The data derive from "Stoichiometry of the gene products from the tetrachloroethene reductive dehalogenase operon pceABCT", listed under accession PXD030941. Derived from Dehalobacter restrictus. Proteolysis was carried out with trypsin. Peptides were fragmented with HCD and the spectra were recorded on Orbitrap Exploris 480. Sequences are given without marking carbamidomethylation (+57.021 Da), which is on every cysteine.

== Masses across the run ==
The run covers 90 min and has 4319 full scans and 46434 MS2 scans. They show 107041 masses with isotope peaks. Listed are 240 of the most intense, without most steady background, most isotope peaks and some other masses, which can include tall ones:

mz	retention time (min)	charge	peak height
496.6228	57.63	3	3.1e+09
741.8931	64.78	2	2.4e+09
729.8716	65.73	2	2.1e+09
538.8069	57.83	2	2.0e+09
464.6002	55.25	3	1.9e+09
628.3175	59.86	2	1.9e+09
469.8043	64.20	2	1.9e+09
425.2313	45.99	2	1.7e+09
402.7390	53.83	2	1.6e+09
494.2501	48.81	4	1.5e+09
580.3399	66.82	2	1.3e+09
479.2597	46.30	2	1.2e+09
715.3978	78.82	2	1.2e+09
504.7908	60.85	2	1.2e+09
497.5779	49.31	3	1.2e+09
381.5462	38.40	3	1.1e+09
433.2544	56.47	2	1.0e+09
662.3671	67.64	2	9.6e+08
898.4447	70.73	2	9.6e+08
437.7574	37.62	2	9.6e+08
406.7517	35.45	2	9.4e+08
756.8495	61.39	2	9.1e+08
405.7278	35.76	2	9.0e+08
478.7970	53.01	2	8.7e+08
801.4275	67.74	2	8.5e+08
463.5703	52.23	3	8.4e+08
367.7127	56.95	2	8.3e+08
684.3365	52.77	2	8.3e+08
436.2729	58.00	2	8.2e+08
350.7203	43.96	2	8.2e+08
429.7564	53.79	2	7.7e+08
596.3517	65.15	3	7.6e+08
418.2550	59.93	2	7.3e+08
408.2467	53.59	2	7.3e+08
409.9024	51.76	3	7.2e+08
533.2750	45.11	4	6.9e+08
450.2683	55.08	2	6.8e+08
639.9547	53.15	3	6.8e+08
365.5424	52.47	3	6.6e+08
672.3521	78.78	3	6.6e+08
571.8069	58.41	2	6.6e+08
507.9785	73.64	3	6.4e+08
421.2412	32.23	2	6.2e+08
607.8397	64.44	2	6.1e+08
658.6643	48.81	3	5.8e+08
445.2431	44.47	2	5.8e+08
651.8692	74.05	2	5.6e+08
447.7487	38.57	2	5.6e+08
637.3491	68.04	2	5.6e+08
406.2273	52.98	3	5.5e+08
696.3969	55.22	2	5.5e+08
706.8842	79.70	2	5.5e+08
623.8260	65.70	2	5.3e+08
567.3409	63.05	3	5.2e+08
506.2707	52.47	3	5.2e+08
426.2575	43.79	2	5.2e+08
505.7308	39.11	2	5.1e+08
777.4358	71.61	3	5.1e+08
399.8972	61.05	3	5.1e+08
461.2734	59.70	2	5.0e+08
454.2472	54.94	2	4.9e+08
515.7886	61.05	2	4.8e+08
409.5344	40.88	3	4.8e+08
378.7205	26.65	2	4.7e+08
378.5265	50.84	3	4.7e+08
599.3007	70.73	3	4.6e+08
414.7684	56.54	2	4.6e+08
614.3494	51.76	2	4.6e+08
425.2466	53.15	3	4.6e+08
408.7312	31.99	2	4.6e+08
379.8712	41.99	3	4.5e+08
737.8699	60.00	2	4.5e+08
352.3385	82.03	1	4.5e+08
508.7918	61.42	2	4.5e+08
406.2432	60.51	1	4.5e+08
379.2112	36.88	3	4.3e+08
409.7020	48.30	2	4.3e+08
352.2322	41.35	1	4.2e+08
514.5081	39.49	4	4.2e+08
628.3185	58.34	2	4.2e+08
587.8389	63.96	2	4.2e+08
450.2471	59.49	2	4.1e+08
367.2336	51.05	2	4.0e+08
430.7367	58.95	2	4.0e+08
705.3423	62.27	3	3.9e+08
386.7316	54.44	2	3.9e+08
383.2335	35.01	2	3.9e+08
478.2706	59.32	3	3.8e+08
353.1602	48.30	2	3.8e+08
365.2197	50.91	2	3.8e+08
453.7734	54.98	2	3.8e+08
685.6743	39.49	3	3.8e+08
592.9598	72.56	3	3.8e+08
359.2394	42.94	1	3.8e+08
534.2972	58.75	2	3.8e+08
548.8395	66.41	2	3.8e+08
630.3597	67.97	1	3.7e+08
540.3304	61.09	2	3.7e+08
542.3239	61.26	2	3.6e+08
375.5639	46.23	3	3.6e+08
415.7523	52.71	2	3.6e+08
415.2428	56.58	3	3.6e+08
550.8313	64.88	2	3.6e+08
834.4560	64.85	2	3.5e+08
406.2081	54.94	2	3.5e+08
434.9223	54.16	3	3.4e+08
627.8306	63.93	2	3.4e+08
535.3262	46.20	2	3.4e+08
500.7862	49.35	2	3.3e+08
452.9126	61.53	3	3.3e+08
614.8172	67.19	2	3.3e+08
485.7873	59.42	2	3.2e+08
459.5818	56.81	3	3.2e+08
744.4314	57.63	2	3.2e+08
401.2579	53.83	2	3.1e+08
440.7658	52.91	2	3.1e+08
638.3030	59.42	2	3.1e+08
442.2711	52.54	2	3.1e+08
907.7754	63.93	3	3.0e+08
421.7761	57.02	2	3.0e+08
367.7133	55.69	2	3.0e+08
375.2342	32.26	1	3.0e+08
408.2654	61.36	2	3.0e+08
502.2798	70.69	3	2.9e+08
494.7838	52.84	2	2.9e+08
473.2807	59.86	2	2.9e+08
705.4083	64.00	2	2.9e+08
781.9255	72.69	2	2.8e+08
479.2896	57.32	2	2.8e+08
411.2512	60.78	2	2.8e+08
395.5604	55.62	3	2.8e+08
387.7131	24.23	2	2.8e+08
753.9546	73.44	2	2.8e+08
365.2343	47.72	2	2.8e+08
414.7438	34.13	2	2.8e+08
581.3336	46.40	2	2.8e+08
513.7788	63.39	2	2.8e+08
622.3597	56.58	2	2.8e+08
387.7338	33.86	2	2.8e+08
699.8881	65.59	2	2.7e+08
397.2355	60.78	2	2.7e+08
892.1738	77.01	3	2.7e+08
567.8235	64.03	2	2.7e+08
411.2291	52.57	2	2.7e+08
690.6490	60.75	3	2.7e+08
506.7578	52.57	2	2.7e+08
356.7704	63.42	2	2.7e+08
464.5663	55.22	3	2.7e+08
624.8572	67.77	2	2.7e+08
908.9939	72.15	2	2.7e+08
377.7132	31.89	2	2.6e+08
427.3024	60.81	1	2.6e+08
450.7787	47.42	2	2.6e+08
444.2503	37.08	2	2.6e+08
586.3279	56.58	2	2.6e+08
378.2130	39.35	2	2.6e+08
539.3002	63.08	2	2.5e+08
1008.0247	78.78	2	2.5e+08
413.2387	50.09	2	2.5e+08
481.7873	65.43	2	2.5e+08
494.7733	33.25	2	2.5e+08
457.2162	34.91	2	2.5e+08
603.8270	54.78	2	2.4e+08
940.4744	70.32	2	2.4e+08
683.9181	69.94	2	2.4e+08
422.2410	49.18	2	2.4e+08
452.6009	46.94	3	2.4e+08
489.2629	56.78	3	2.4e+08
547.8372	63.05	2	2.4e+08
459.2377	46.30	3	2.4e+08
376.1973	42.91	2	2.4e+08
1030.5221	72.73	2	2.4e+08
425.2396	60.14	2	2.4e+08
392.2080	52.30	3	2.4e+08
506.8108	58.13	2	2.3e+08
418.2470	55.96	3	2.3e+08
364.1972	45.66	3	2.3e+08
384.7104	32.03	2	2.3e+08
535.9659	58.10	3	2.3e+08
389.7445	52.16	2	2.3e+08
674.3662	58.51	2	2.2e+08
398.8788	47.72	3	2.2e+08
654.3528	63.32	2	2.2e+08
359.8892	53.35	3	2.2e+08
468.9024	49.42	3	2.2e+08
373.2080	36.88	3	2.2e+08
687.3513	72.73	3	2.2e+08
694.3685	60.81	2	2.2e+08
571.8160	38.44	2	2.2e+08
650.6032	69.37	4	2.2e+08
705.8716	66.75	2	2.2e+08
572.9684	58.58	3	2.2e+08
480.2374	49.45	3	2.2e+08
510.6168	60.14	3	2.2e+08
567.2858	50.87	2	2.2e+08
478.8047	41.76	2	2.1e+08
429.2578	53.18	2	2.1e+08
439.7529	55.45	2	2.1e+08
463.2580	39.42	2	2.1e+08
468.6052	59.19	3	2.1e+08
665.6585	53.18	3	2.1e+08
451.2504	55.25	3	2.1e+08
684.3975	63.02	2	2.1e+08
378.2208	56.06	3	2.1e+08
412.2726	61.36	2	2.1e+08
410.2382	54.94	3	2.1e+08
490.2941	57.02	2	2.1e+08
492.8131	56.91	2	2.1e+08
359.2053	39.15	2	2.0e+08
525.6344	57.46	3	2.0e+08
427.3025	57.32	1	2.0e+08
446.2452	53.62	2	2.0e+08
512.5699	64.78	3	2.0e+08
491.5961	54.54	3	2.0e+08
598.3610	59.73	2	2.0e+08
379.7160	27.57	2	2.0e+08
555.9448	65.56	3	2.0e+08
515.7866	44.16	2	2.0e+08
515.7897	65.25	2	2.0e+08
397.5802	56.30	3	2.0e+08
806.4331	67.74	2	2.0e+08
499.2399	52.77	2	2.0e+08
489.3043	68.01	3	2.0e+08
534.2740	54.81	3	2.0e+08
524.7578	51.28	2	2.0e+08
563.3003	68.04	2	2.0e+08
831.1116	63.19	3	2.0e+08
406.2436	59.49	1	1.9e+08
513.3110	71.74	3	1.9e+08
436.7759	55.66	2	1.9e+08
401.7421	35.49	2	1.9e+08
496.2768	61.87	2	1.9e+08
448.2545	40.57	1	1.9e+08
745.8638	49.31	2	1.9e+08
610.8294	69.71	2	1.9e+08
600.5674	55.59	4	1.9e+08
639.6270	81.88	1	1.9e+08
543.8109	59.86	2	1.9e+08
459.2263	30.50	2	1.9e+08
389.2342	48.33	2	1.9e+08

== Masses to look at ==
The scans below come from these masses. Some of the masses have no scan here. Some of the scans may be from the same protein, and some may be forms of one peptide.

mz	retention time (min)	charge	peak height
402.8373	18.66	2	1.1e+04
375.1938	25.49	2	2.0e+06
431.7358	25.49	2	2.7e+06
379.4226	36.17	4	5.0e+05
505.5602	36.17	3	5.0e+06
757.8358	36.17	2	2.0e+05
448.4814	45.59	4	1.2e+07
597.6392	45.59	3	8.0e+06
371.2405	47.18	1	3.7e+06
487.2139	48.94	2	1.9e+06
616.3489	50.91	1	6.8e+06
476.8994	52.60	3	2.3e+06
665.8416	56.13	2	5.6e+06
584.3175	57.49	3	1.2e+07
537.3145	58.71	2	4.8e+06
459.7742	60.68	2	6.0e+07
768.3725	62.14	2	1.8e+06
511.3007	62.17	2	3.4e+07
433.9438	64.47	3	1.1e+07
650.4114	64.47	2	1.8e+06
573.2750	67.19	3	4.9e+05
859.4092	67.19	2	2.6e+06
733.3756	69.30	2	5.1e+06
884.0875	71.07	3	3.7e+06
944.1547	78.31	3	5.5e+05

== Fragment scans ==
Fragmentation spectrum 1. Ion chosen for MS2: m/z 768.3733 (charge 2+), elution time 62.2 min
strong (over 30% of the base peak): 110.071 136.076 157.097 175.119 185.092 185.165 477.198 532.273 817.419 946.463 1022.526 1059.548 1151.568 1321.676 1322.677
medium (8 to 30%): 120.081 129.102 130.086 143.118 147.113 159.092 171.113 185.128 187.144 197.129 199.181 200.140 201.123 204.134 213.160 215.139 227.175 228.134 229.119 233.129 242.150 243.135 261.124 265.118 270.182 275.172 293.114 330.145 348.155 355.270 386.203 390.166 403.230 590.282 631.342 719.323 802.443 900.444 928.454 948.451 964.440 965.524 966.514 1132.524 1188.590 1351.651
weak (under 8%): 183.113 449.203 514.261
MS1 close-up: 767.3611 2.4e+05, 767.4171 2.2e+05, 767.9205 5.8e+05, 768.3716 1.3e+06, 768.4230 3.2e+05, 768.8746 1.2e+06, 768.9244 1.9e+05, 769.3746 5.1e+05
Peak annotations: 147.113 (y1); 204.134 (y2); 275.172 (y3); 403.230 (y4); 532.273 (y5); 631.342 (y6); 817.419 (y7); 946.463 (y8); 1059.548 (y9); 1188.590 (y10); 1351.651 (y11); 185.092 (b2); 348.155 (b3); 477.198 (b4); 590.282 (b5); 719.323 (b6); 129.102 (y1-H2O); 130.086 (y1-NH3); 386.203 (y4-NH3); 514.261 (y5-H2O); 928.454 (y8-H2O); 330.145 (b3-H2O); 157.097 (a2); 449.203 (a4); 201.123 (int. VE-CO); 215.139 (int. EL-CO); 229.119 (int. VE); 233.129 (int. PY-CO); 243.135 (int. EL); 261.124 (int. PY); 265.118 (int. YE-CO); 293.114 (int. YE); 390.166 (int. PYE); 136.076 (imm(Y)); 159.092 (imm(W))
Match: SPYELEWVEQAGK (almost certain, 99%)
From: M24 family metallopeptidase (GQ588_08290, A0A857DJI8)
Likely co-fragmented peptide: IVGLEGYGIQVTER, charge 2, m/z 767.42; its peaks: 175.119 (y1); 213.160 (b2); 270.182 (b3); 802.443 (y7); 1022.526 (y9); 1151.568 (y10); 1321.676 (y12)

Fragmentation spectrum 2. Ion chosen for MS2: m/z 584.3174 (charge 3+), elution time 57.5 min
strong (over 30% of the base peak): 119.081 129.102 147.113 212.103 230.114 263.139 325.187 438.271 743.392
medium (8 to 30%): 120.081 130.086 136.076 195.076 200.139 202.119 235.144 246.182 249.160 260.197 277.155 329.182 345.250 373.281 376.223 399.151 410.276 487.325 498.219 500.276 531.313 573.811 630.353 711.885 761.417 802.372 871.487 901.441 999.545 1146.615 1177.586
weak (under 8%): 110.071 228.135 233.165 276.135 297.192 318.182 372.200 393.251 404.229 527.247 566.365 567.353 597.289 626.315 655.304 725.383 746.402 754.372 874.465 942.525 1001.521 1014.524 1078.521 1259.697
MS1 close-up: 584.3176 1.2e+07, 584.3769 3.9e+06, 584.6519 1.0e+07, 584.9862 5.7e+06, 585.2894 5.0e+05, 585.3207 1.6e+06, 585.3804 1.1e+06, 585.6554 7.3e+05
Peak annotations: 147.113 (y1); 246.182 (y2); 345.250 (y3); 531.313 (y5); 743.392 (y7); 372.200 (y7²⁺); 871.487 (y8); 942.525 (y9); 999.545 (y10); 500.276 (y10²⁺); 1146.615 (y11); 573.811 (y11²⁺); 1259.697 (y12); 630.353 (y12²⁺); 711.885 (y13²⁺); 761.417 (y14²⁺); 230.114 (b2); 329.182 (b3); 129.102 (y1-H2O); 130.086 (y1-NH3); 725.383 (y7-H2O); 212.103 (b2-H2O); 202.119 (a2); 200.139 (int. AK); 228.135 (int. QV); 235.144 (int. VY-CO); 249.160 (int. YI-CO); 263.139 (int. VY); 276.135 (int. FGA); 277.155 (int. YI); 297.192 (int. AKP); 318.182 (int. IFG); 376.223 (int. VYI); 399.151 (int. PDAD); 404.229 (int. FGAK); 498.219 (int. PDADV); 597.289 (int. PDADVV); 120.081 (imm(F)); 136.076 (imm(Y))
Match: TQVYIFGAKPDADVVK (almost certain, 99%)
From: M24 family metallopeptidase (GQ588_08290, A0A857DJI8)

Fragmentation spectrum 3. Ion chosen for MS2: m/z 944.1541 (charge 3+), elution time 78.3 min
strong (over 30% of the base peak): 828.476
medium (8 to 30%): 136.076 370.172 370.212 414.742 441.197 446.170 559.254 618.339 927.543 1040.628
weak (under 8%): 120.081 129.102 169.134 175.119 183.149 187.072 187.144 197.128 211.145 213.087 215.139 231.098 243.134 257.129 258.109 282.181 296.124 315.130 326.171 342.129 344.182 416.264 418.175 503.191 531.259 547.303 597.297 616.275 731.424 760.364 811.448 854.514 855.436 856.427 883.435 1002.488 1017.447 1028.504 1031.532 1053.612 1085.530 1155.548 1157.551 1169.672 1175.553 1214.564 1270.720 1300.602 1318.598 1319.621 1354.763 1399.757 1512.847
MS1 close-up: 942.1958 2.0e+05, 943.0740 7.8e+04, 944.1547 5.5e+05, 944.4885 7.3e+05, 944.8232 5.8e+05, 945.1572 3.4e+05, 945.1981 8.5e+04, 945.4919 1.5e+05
Peak annotations: 175.119 (y1); 416.264 (y3); 547.303 (y4); 618.339 (y5); 731.424 (y6); 828.476 (y7); 414.742 (y7²⁺); 927.543 (y8); 1040.628 (y9); 1169.672 (y10); 1270.720 (y11); 1399.757 (y12); 1512.847 (y13); 187.072 (b2); 258.109 (b3); 315.130 (b4); 446.170 (b5); 559.254 (b6); 616.275 (b7); 883.435 (b10); 1155.548 (b13); 811.448 (y7-NH3); 1300.602 (b14-H2O); 418.175 (a5); 531.259 (a6); 855.436 (a10); 169.134 (int. VP-CO); 183.149 (int. PL-CO); 197.128 (int. VP); 211.145 (int. PL); 213.087 (int. ET-H2O); 215.139 (int. LE-CO); 231.098 (int. ET); 243.134 (int. LE); 282.181 (int. PLA); 326.171 (int. LET-H2O); 344.182 (int. LET); 136.076 (imm(Y))
Match: DAAGMIGPGLGNTYLETEIVPLAMLQR (almost certain, 99%)
From: M24 family metallopeptidase (GQ588_08290, A0A857DJI8)

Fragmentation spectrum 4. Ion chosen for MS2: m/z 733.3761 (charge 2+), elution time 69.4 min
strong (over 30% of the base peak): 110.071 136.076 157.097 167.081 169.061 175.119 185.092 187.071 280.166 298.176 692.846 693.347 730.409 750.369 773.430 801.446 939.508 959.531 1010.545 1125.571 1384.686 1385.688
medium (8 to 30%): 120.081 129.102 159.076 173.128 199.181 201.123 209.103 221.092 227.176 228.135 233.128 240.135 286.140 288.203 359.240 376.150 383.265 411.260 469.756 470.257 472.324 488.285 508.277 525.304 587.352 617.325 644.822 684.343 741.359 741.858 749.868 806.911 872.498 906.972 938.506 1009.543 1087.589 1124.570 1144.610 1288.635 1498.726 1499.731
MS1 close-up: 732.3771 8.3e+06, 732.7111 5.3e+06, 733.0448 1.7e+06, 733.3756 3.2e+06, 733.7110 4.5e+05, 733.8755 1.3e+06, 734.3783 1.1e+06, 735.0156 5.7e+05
Peak annotations: 175.119 (y1); 288.203 (y2); 472.324 (y4); 587.352 (y5); 773.430 (y6); 872.498 (y7); 959.531 (y8); 1087.589 (y9); 1144.610 (y10); 221.092 (b2); 136.076 (imm(Y))
Match: YGTGQSVWDAILR (almost certain, 99%)
From: Adenosylhomocysteinase (ahcY, A0A857DIM0)

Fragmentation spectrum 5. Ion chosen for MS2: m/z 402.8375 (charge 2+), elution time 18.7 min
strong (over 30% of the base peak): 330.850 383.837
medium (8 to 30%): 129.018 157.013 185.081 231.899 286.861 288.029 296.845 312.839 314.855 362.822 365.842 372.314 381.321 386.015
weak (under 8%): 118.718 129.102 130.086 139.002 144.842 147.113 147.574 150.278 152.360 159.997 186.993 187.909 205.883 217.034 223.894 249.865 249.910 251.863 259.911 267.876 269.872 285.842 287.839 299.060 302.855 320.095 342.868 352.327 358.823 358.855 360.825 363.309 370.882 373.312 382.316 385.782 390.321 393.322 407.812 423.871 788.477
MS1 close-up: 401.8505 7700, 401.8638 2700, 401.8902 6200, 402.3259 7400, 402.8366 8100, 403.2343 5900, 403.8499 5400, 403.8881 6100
Peak annotations: nothing assigned
Match: none found

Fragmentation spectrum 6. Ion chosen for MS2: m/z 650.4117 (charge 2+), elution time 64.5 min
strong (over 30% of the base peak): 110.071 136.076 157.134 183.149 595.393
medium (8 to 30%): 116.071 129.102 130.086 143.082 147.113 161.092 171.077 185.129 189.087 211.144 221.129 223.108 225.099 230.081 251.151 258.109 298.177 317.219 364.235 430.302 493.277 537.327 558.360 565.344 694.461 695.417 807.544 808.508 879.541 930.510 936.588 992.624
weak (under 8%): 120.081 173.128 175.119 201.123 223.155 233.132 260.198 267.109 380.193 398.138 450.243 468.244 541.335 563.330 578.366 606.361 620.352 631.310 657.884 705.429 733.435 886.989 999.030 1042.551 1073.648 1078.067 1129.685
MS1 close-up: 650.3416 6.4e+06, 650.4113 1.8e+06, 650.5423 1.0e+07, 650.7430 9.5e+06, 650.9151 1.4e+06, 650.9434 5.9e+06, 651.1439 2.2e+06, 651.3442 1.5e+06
Peak annotations: 175.119 (y1); 595.393 (y5); 694.461 (y6); 807.544 (y7); 936.588 (y8); 1073.648 (y9); 537.327 (y9²⁺); 364.235 (b3); 493.277 (b4); 606.361 (b5); 705.429 (b6); 578.366 (y5-NH3); 380.193 (int. LHE); 110.071 (imm(H))
Match: LLHELVPPLLR (almost certain, 99%)
From: M24 family metallopeptidase (GQ588_08290, A0A857DJI8)

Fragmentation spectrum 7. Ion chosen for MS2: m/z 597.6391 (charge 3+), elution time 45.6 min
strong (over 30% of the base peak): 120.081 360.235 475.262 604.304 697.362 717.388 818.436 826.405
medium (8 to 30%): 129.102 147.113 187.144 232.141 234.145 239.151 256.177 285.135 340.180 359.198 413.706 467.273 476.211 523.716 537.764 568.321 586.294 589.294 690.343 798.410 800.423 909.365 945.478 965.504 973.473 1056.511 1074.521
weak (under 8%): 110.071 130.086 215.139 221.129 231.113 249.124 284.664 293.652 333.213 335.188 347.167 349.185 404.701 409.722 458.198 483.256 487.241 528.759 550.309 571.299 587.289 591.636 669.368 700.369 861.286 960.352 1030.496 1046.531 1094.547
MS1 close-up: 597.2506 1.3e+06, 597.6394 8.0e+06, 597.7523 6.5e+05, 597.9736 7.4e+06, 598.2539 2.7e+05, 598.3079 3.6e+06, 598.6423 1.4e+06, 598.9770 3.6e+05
Peak annotations: 147.113 (y1); 360.235 (y3); 475.262 (y4); 604.304 (y5); 717.388 (y6); 359.198 (y6²⁺); 818.436 (y7); 409.722 (y7²⁺); 965.504 (y8); 483.256 (y8²⁺); 1094.547 (y9); 256.177 (b2); 467.273 (b4); 568.321 (b5); 284.664 (b5²⁺); 697.362 (b6); 349.185 (b6²⁺); 826.405 (b7); 413.706 (b7²⁺); 973.473 (b8); 487.241 (b8²⁺); 1074.521 (b9); 537.764 (b9²⁺); 129.102 (y1-H2O); 130.086 (y1-NH3); 586.294 (y5-H2O); 293.652 (y5-H2O²⁺); 700.369 (y6-NH3); 800.423 (y7-H2O); 239.151 (b2-NH3); 120.081 (b2-NH3²⁺); 550.309 (b5-H2O); 340.180 (b6-H2O²⁺); 404.701 (b7-H2O²⁺); 1056.511 (b9-H2O); 528.759 (b9-H2O²⁺); 669.368 (a6); 798.410 (a7); 945.478 (a8); 1046.531 (a9); 591.636 (parent-H2O³⁺); 187.144 (int. TL-CO); 215.139 (int. TL); 221.129 (int. FT-CO); 231.113 (int. FT-H2O); 249.124 (int. FT); 458.198 (int. EDGR)
Match: VRPNTEEFTLEDGRK (almost certain, 99%)
From: Adenosylhomocysteinase (ahcY, A0A857DIM0)

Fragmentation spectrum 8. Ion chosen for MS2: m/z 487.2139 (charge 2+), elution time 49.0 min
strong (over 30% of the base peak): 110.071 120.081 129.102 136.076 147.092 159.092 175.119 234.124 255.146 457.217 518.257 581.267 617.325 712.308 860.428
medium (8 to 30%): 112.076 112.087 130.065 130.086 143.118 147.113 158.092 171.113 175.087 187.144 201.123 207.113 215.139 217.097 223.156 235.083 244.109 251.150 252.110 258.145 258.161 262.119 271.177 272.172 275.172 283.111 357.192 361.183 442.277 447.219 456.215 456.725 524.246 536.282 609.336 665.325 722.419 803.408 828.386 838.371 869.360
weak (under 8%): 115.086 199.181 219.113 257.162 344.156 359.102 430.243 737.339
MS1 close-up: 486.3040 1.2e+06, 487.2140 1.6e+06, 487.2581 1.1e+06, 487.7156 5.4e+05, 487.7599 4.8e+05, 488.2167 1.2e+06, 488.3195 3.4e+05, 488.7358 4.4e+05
Peak annotations: 175.119 (y1); 361.183 (y3); 524.246 (y4); 581.267 (y5); 712.308 (y6); 262.119 (b2); 158.092 (y1-NH3); 344.156 (y3-NH3); 244.109 (b2-H2O); 234.124 (a2); 112.087 (imm(R-NH3)); 120.081 (imm(F)); 136.076 (imm(Y))
Match: NFMGYGER (almost certain, 99%)
From: M24 family metallopeptidase (GQ588_08290, A0A857DJI8)
Likely co-fragmented peptide: IGWVAGDQK, charge 2, m/z 487.26; its peaks: 147.113 (y1); 171.113 (b2); 275.172 (y2); 357.192 (b3); 447.219 (y4); 518.257 (y5); 617.325 (y6); 803.408 (y7); 860.428 (y8)

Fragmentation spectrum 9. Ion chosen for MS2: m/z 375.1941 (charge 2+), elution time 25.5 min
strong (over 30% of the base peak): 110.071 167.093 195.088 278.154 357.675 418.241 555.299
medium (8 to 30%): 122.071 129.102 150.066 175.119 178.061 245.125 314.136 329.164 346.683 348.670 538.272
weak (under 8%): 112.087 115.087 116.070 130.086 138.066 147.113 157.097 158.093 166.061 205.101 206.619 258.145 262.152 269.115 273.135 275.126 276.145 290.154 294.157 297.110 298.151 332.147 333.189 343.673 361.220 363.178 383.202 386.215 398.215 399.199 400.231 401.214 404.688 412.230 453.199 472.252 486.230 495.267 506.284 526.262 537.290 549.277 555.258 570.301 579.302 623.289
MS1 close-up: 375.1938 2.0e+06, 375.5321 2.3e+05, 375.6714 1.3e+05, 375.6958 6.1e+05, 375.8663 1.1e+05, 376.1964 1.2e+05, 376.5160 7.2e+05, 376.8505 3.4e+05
Peak annotations: 175.119 (y1); 262.152 (y2); 361.220 (y3); 418.241 (y4); 555.299 (y5); 278.154 (y5²⁺); 346.683 (y6²⁺); 195.088 (b2); 332.147 (b3); 158.093 (y1-NH3); 245.125 (y2-NH3); 400.231 (y4-H2O); 401.214 (y4-NH3); 537.290 (y5-H2O); 538.272 (y5-NH3); 314.136 (b3-H2O); 167.093 (a2); 129.102 (int. GV-CO); 157.097 (int. GV); 275.126 (int. HH); 294.157 (int. HGV); 110.071 (imm(H)); 112.087 (imm(R-NH3))
Match: GHHGVSR (almost certain, 99%)
From: M24 family metallopeptidase (GQ588_08290, A0A857DJI8)

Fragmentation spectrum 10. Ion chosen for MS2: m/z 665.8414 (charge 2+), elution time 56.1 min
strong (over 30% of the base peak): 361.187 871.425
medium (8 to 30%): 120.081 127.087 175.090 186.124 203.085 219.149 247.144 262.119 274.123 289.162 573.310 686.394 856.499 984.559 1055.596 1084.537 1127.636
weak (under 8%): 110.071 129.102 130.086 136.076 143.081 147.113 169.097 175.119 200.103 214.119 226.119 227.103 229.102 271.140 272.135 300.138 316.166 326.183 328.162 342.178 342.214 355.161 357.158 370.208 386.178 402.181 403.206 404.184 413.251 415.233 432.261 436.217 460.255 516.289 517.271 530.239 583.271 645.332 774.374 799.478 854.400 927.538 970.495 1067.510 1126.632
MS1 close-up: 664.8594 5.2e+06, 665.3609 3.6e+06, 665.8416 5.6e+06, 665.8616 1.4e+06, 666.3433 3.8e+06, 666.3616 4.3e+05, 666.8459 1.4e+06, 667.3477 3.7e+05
Peak annotations: 175.119 (y1); 289.162 (y2); 404.184 (y3); 517.271 (y4); 645.332 (y5); 774.374 (y6); 871.425 (y7); 436.217 (y7²⁺); 970.495 (y8); 1084.537 (y9); 247.144 (b2); 361.187 (b3); 460.255 (b4); 272.135 (y2-NH3); 386.178 (y3-H2O); 854.400 (y7-NH3); 1067.510 (y9-NH3); 219.149 (a2); 432.261 (a4); 186.124 (int. NV-CO); 214.119 (int. NV); 227.103 (int. PE); 262.119 (int. FN); 355.161 (int. PEQ); 583.271 (int. PEQLD); 120.081 (imm(F))
Match: VFNVPEQLDNR (almost certain, 99%)
From: Adenosylhomocysteinase (ahcY, A0A857DIM0)
Likely co-fragmented peptide: AMAAGAGIIGINNR, charge 2, m/z 664.86; its peaks: 203.085 (b2); 274.123 (b3); 402.181 (b5); 403.206 (y3); 516.289 (y4); 530.239 (b7); 573.310 (y5); 686.394 (y6); 799.478 (y7); 856.499 (y8); 927.538 (y9); 984.559 (y10); 1055.596 (y11); 1126.632 (y12)

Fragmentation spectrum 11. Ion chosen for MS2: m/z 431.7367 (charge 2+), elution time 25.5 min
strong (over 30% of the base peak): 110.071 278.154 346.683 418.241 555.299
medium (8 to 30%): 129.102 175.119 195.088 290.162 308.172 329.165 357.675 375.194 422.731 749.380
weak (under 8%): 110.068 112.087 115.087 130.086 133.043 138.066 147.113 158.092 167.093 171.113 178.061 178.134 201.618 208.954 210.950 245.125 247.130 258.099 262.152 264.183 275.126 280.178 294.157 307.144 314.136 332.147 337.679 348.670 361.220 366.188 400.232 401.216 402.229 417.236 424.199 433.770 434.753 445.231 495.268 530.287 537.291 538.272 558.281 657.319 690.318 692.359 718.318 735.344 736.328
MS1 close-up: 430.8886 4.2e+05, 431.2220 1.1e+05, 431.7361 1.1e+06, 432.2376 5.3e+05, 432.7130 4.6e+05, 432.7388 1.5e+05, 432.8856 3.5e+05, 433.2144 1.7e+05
Relative to scan 9, the neutral mass is about 113.09 Da heavier. The two peak together, so the shorter may have broken off the longer in the ion source. The peaks in common include scan 9's y1, y2, y3, y4, y5, y5²⁺ and y6²⁺. Moved by the same mass: that scan's b2 to 308.172 (b3 here), b3 to 445.231 (b4 here).
Peak annotations: 175.119 (y1); 262.152 (y2); 361.220 (y3); 418.241 (y4); 555.299 (y5); 278.154 (y5²⁺); 692.359 (y6); 346.683 (y6²⁺); 749.380 (y7); 375.194 (y7²⁺); 171.113 (b2); 308.172 (b3); 445.231 (b4); 158.092 (y1-NH3); 245.125 (y2-NH3); 400.232 (y4-H2O); 401.216 (y4-NH3); 537.291 (y5-H2O); 538.272 (y5-NH3); 337.679 (y6-H2O²⁺); 366.188 (y7-H2O²⁺); 290.162 (b3-H2O); 280.178 (a3); 417.236 (a4); 422.731 (parent-H2O²⁺); 167.093 (int. GH-CO); 195.088 (int. GH); 247.130 (int. HH-CO); 275.126 (int. HH); 294.157 (int. HGV); 332.147 (int. GHH); 110.071 (imm(H)); 112.087 (imm(R-NH3))
Match: IGHHGVSR (almost certain, 99%)
From: M24 family metallopeptidase (GQ588_08290, A0A857DJI8)

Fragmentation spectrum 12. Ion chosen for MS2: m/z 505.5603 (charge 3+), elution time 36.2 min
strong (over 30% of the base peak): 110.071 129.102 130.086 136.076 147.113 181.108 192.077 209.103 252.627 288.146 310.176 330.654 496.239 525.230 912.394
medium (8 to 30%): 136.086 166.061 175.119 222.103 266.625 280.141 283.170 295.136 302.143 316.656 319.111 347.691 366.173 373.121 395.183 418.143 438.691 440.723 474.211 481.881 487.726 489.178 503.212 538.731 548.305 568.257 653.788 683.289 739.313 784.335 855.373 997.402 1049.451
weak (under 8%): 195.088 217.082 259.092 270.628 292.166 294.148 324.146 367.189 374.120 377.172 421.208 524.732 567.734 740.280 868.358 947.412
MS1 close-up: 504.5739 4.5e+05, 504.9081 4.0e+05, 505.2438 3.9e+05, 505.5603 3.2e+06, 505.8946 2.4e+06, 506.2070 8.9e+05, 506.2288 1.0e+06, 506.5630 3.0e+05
Peak annotations: 147.113 (y1); 310.176 (y2); 568.257 (y4); 683.289 (y5); 784.335 (y6); 855.373 (y7); 912.394 (y8); 1049.451 (y9); 525.230 (y9²⁺); 653.788 (y11²⁺); 481.881 (y12³⁺); 209.103 (b2); 280.141 (b3); 302.143 (b5²⁺); 330.654 (b6²⁺); 366.173 (b7²⁺); 947.412 (b9); 474.211 (b9²⁺); 538.731 (b10²⁺); 129.102 (y1-H2O); 130.086 (y1-NH3); 292.166 (y2-H2O); 421.208 (y3-H2O); 181.108 (a2); 195.088 (int. HG); 217.082 (int. TD); 259.092 (int. EE); 324.146 (int. WH); 374.120 (int. DEE); 395.183 (int. HAW); 110.071 (imm(H)); 136.076 (imm(Y))
Match: AHAWHGATDEEYK (almost certain, 99%)
From: Adenosylhomocysteinase (ahcY, A0A857DIM0)

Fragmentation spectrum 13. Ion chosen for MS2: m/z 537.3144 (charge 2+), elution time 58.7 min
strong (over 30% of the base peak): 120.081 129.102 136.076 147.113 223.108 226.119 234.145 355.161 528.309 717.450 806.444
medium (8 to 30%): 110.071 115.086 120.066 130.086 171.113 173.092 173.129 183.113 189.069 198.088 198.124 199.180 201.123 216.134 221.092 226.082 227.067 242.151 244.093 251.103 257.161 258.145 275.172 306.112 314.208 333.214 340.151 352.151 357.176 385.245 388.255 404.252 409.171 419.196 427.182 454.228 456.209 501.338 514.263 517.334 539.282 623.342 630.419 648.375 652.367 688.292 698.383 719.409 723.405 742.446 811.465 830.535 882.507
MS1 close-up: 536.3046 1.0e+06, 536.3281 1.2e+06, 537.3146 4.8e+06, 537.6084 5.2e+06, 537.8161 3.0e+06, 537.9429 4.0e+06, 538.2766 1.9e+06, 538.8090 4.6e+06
Peak annotations: 147.113 (y1); 234.145 (y2); 333.214 (y3); 404.252 (y4); 517.334 (y5); 630.419 (y6); 717.450 (y7); 830.535 (y8); 244.093 (b2); 357.176 (b3); 129.102 (y1-H2O); 130.086 (y1-NH3); 216.134 (y2-H2O); 226.082 (b2-H2O); 227.067 (b2-NH3); 340.151 (b3-NH3); 427.182 (b4-NH3); 539.282 (b5-H2O); 652.367 (b6-H2O); 723.405 (b7-H2O); 528.309 (parent-H2O²⁺); 258.145 (int. AVS); 314.208 (int. LSL); 385.245 (int. SLLA)
Match: QDLSLLAVSK (almost certain, 99%)
From: Adenosylhomocysteinase (ahcY, A0A857DIM0)
Likely co-fragmented peptide: SYTPQEVSAM[Oxidation]ILQK, charge 3, m/z 537.61; its peaks: 251.103 (b2); 275.172 (y2); 352.151 (b3); 388.255 (y3); 501.338 (y4); 648.375 (y5); 719.409 (y6); 806.444 (y7)

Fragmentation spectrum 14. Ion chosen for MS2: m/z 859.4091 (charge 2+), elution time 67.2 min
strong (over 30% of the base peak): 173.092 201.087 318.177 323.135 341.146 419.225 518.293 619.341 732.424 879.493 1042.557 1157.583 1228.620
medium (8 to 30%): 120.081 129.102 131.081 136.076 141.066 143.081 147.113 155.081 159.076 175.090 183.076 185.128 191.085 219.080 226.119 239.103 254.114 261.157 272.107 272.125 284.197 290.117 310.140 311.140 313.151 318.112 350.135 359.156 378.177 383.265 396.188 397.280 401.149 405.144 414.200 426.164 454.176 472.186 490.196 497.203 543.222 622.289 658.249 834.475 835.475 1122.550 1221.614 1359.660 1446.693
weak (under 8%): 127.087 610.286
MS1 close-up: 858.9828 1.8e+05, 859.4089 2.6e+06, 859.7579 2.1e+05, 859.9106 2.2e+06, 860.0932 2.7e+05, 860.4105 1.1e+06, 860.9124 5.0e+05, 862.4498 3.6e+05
Peak annotations: 147.113 (y1); 261.157 (y2); 318.177 (y3); 419.225 (y4); 518.293 (y5); 619.341 (y6); 732.424 (y7); 879.493 (y8); 1042.557 (y9); 1157.583 (y10); 1228.620 (y11); 1359.660 (y12); 1446.693 (y13); 201.087 (b2); 272.125 (b3); 359.156 (b4); 490.196 (b5); 129.102 (y1-H2O); 183.076 (b2-H2O); 254.114 (b3-H2O); 341.146 (b4-H2O); 472.186 (b5-H2O); 543.222 (b6-H2O); 658.249 (b7-H2O); 173.092 (a2); 131.081 (int. AS-CO); 141.066 (int. AS-H2O); 143.081 (int. AA); 159.076 (int. AS); 191.085 (int. SM-CO); 219.080 (int. SM); 272.107 (int. ASM-H2O); 290.117 (int. ASM); 311.140 (int. YF); 318.112 (int. MAD); 350.135 (int. ADY); 405.144 (int. SMAD); 426.164 (int. DYF); 497.203 (int. ADYF); 120.081 (imm(F)); 136.076 (imm(Y))
Match: EAASMADYFITVTGNK (almost certain, 99%)
From: Adenosylhomocysteinase (ahcY, A0A857DIM0)

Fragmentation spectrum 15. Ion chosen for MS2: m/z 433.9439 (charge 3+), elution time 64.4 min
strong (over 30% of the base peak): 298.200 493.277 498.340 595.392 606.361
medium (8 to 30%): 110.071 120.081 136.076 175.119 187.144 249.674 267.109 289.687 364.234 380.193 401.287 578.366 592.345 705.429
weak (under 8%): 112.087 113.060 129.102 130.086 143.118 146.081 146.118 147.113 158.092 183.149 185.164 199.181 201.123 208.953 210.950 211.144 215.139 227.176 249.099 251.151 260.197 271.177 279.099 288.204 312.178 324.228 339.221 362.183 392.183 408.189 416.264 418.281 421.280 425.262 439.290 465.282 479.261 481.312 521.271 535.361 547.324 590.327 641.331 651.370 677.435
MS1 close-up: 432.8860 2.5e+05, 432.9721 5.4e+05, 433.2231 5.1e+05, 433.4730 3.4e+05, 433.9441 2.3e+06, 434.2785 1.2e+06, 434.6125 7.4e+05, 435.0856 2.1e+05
The same neutral mass as scan 6, at another charge and at about the same time. Shared peaks include that scan's b3, b4, b5, b6, y1 and y5.
Peak annotations: 175.119 (y1); 288.204 (y2); 401.287 (y3); 498.340 (y4); 249.674 (y4²⁺); 595.392 (y5); 298.200 (y5²⁺); 227.176 (b2); 364.234 (b3); 493.277 (b4); 606.361 (b5); 705.429 (b6); 158.092 (y1-NH3); 271.177 (y2-NH3); 481.312 (y4-NH3); 578.366 (y5-NH3); 289.687 (y5-NH3²⁺); 677.435 (y6-NH3); 339.221 (y6-NH3²⁺); 199.181 (a2); 465.282 (a4); 183.149 (int. PL-CO); 211.144 (int. PL); 249.099 (int. HE-H2O); 251.151 (int. LH); 267.109 (int. HE); 324.228 (int. PLL); 362.183 (int. LHE-H2O); 380.193 (int. LHE); 421.280 (int. PPLL); 479.261 (int. HELV); 110.071 (imm(H)); 112.087 (imm(R-NH3))
Match: LLHELVPPLLR (almost certain, 99%)
From: M24 family metallopeptidase (GQ588_08290, A0A857DJI8)

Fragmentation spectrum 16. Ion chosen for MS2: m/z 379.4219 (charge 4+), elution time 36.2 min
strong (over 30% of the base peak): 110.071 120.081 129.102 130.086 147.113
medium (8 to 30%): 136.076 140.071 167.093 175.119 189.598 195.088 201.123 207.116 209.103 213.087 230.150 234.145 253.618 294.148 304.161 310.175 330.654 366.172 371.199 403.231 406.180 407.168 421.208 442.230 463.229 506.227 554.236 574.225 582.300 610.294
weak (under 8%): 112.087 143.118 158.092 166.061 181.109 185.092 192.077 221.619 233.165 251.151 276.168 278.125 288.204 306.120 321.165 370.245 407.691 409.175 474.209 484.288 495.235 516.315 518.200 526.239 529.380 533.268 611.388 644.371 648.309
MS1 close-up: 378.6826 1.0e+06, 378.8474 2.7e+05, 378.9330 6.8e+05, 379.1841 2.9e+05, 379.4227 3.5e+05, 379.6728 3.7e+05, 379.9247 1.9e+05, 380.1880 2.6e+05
Same neutral mass as scan 12, in a different charge state and at about the same time. Shared peaks include scan 12's b2, b6²⁺, b7²⁺, b9²⁺, y1 and y2.
Peak annotations: 147.113 (y1); 310.175 (y2); 209.103 (b2); 330.654 (b6²⁺); 366.172 (b7²⁺); 474.209 (b9²⁺); 129.102 (y1-H2O); 130.086 (y1-NH3); 421.208 (y3-H2O); 407.691 (b8-H2O²⁺); 181.109 (a2); 110.071 (imm(H)); 136.076 (imm(Y))
Match: AHAWHGATDEEYK (almost certain, 99%)
From: Adenosylhomocysteinase (ahcY, A0A857DIM0)

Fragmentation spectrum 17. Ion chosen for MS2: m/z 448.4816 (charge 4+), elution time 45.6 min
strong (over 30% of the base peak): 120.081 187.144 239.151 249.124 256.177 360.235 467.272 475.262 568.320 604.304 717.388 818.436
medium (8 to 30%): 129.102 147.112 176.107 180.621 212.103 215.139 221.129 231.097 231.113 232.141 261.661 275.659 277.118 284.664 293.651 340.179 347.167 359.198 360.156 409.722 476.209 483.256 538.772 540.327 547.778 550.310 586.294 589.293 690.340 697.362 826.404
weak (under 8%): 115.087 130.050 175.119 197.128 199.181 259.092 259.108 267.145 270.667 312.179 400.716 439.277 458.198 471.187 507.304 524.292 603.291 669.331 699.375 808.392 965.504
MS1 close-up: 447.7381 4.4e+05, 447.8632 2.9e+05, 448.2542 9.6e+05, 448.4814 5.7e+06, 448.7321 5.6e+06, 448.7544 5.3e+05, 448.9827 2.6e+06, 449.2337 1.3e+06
The same neutral mass as scan 7, in a different charge state and at about the same time. The peaks in common include that scan's y4, y5, y6, y6²⁺, y7, y7²⁺, y8 and y8²⁺.
Peak annotations: 147.112 (y1); 360.235 (y3); 180.621 (y3²⁺); 475.262 (y4); 604.304 (y5); 717.388 (y6); 359.198 (y6²⁺); 818.436 (y7); 409.722 (y7²⁺); 965.504 (y8); 483.256 (y8²⁺); 547.778 (y9²⁺); 256.177 (b2); 467.272 (b4); 568.320 (b5); 284.664 (b5²⁺); 697.362 (b6); 826.404 (b7); 129.102 (y1-H2O); 586.294 (y5-H2O); 293.651 (y5-H2O²⁺); 699.375 (y6-H2O); 400.716 (y7-H2O²⁺); 538.772 (y9-H2O²⁺); 603.291 (y10-H2O²⁺); 239.151 (b2-NH3); 120.081 (b2-NH3²⁺); 550.310 (b5-H2O); 275.659 (b5-H2O²⁺); 340.179 (b6-H2O²⁺); 808.392 (b7-H2O); 439.277 (a4); 540.327 (a5); 187.144 (int. TL-CO); 197.128 (int. TL-H2O); 212.103 (int. PN); 215.139 (int. TL); 221.129 (int. FT-CO); 231.097 (int. TE); 231.113 (int. FT-H2O); 249.124 (int. FT); 259.092 (int. EE); 259.108 (int. EF-H2O); 277.118 (int. EF); 458.198 (int. EDGR)
Match: VRPNTEEFTLEDGRK (almost certain, 99%)
From: Adenosylhomocysteinase (ahcY, A0A857DIM0)

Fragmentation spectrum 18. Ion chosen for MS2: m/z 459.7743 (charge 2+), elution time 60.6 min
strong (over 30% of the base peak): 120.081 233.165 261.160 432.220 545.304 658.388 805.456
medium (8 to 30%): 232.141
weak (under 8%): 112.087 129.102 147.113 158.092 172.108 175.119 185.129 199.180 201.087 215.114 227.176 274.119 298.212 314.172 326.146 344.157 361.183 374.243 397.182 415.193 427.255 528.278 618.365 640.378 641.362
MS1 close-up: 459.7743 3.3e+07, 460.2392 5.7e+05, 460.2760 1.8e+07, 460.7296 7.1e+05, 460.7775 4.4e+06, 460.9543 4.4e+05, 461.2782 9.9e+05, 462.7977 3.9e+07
Peak annotations: 175.119 (y1); 232.141 (y2); 361.183 (y3); 432.220 (y4); 545.304 (y5); 658.388 (y6); 805.456 (y7); 261.160 (b2); 374.243 (b3); 158.092 (y1-NH3); 215.114 (y2-NH3); 344.157 (y3-NH3); 415.193 (y4-NH3); 528.278 (y5-NH3); 640.378 (y6-H2O); 641.362 (y6-NH3); 233.165 (a2); 185.129 (int. LA); 199.180 (int. LL-CO); 201.087 (int. AE); 227.176 (int. LL); 298.212 (int. LLA); 314.172 (int. LAE); 427.255 (int. LLAE); 112.087 (imm(R-NH3)); 120.081 (imm(F))
Match: IFLLAEGR (almost certain, 99%)
From: Adenosylhomocysteinase (ahcY, A0A857DIM0)

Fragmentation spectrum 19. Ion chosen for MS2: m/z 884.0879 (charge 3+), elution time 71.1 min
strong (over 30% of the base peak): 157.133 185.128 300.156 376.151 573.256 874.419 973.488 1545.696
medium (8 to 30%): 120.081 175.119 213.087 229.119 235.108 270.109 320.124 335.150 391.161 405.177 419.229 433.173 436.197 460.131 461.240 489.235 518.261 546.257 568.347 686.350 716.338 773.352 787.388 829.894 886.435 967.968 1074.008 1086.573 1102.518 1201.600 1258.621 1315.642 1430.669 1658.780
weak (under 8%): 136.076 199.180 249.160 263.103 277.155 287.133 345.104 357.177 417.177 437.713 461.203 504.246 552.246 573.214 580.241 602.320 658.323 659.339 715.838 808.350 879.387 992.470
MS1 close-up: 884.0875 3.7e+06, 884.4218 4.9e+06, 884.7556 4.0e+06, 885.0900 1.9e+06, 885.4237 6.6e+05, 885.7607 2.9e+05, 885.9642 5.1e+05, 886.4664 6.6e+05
Peak annotations: 175.119 (y1); 335.150 (y2); 436.197 (y3); 573.256 (y4); 287.133 (y4²⁺); 787.388 (y6); 874.419 (y7); 437.713 (y7²⁺); 973.488 (y8); 1086.573 (y9); 1201.600 (y10); 1258.621 (y11); 1315.642 (y12); 658.323 (y12²⁺); 1430.669 (y13); 715.838 (y13²⁺); 1545.696 (y14); 773.352 (y14²⁺); 1658.780 (y15); 829.894 (y15²⁺); 886.435 (y16²⁺); 967.968 (y17²⁺); 1074.008 (y19²⁺); 1102.518 (y20²⁺); 185.128 (b2); 300.156 (b3); 504.246 (b5); 879.387 (b8); 992.470 (b9); 157.133 (a2); 213.087 (int. PD); 229.119 (int. LD); 235.108 (int. DF-CO); 249.160 (int. YI-CO); 263.103 (int. DF); 270.109 (int. GPD); 277.155 (int. YI); 320.124 (int. DFG); 345.104 (int. DDGG); 376.151 (int. PDY); 417.177 (int. DFGP); 433.173 (int. GPDY); 489.235 (int. PDYI); 602.320 (int. PDYII); 120.081 (imm(F)); 136.076 (imm(Y)); 716.338 (y13²⁺ isotope)
Match: ALDFGPDYIIDDGGDLVSTIHTCR (almost certain, 99%)
From: Adenosylhomocysteinase (ahcY, A0A857DIM0)

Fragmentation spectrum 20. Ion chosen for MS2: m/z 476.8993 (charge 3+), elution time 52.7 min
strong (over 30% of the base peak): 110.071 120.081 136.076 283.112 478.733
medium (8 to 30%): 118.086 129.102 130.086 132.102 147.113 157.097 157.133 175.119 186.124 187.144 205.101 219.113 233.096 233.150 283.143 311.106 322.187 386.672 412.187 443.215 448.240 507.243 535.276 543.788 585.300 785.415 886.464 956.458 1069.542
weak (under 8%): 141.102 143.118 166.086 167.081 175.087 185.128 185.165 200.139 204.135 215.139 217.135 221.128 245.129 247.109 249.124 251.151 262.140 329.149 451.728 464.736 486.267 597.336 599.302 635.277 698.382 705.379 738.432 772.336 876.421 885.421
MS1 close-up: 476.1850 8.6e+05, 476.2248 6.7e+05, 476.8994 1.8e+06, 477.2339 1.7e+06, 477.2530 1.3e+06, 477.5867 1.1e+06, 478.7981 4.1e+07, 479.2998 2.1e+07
Peak annotations: 147.113 (y1); 262.140 (y2); 448.240 (y4); 585.300 (y5); 698.382 (y6); 785.415 (y7); 886.464 (y8); 412.187 (b3); 129.102 (y1-H2O); 130.086 (y1-NH3); 283.143 (a2); 110.071 (imm(H)); 120.081 (imm(F)); 136.076 (imm(Y))
Match: YFTMTSIHSVDK (almost certain, 99%)
From: M24 family metallopeptidase (GQ588_08290, A0A857DJI8)

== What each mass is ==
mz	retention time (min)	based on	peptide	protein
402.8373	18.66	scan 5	unknown	-
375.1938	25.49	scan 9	GHHGVSR	M24 family metallopeptidase (A0A857DJI8)
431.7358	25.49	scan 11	IGHHGVSR	M24 family metallopeptidase (A0A857DJI8)
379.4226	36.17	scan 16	AHAWHGATDEEYK	ahcY
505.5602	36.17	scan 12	AHAWHGATDEEYK	ahcY
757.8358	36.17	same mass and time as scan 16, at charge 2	AHAWHGATDEEYK	ahcY
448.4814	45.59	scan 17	VRPNTEEFTLEDGRK	ahcY
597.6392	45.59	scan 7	VRPNTEEFTLEDGRK	ahcY
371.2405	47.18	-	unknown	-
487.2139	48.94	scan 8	NFMGYGER	M24 family metallopeptidase (A0A857DJI8)
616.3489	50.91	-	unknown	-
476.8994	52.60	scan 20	YFTMTSIHSVDK	M24 family metallopeptidase (A0A857DJI8)
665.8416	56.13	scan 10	VFNVPEQLDNR	ahcY
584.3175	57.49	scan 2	TQVYIFGAKPDADVVK	M24 family metallopeptidase (A0A857DJI8)
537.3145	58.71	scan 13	QDLSLLAVSK	ahcY
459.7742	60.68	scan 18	IFLLAEGR	ahcY
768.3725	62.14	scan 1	SPYELEWVEQAGK	M24 family metallopeptidase (A0A857DJI8)
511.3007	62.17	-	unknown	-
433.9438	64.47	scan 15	LLHELVPPLLR	M24 family metallopeptidase (A0A857DJI8)
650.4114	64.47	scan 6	LLHELVPPLLR	M24 family metallopeptidase (A0A857DJI8)
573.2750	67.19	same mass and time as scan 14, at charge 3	EAASMADYFITVTGNK	ahcY
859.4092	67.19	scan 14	EAASMADYFITVTGNK	ahcY
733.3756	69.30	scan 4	YGTGQSVWDAILR	ahcY
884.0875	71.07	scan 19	ALDFGPDYIIDDGGDLVSTIHTCR	ahcY
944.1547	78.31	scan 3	DAAGMIGPGLGNTYLETEIVPLAMLQR	M24 family metallopeptidase (A0A857DJI8)

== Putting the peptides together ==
- Scans 1, 2, 3, 6, 8, 9, 11, 15 and 20: 8 peptides of M24 family metallopeptidase (GQ588_08290, A0A857DJI8). These scans cover residues 85-111, 115-126, 136-148, 153-163, 182-189, 259-274 and 314-321 of its 394 residues.
- Scans 4, 7, 10, 12, 13, 14, 16, 17, 18 and 19: 8 peptides of Adenosylhomocysteinase (ahcY, A0A857DIM0). These scans cover residues 97-109, 115-138, 188-200, 259-274, 304-313, 316-338 and 377-387 of its 417 residues.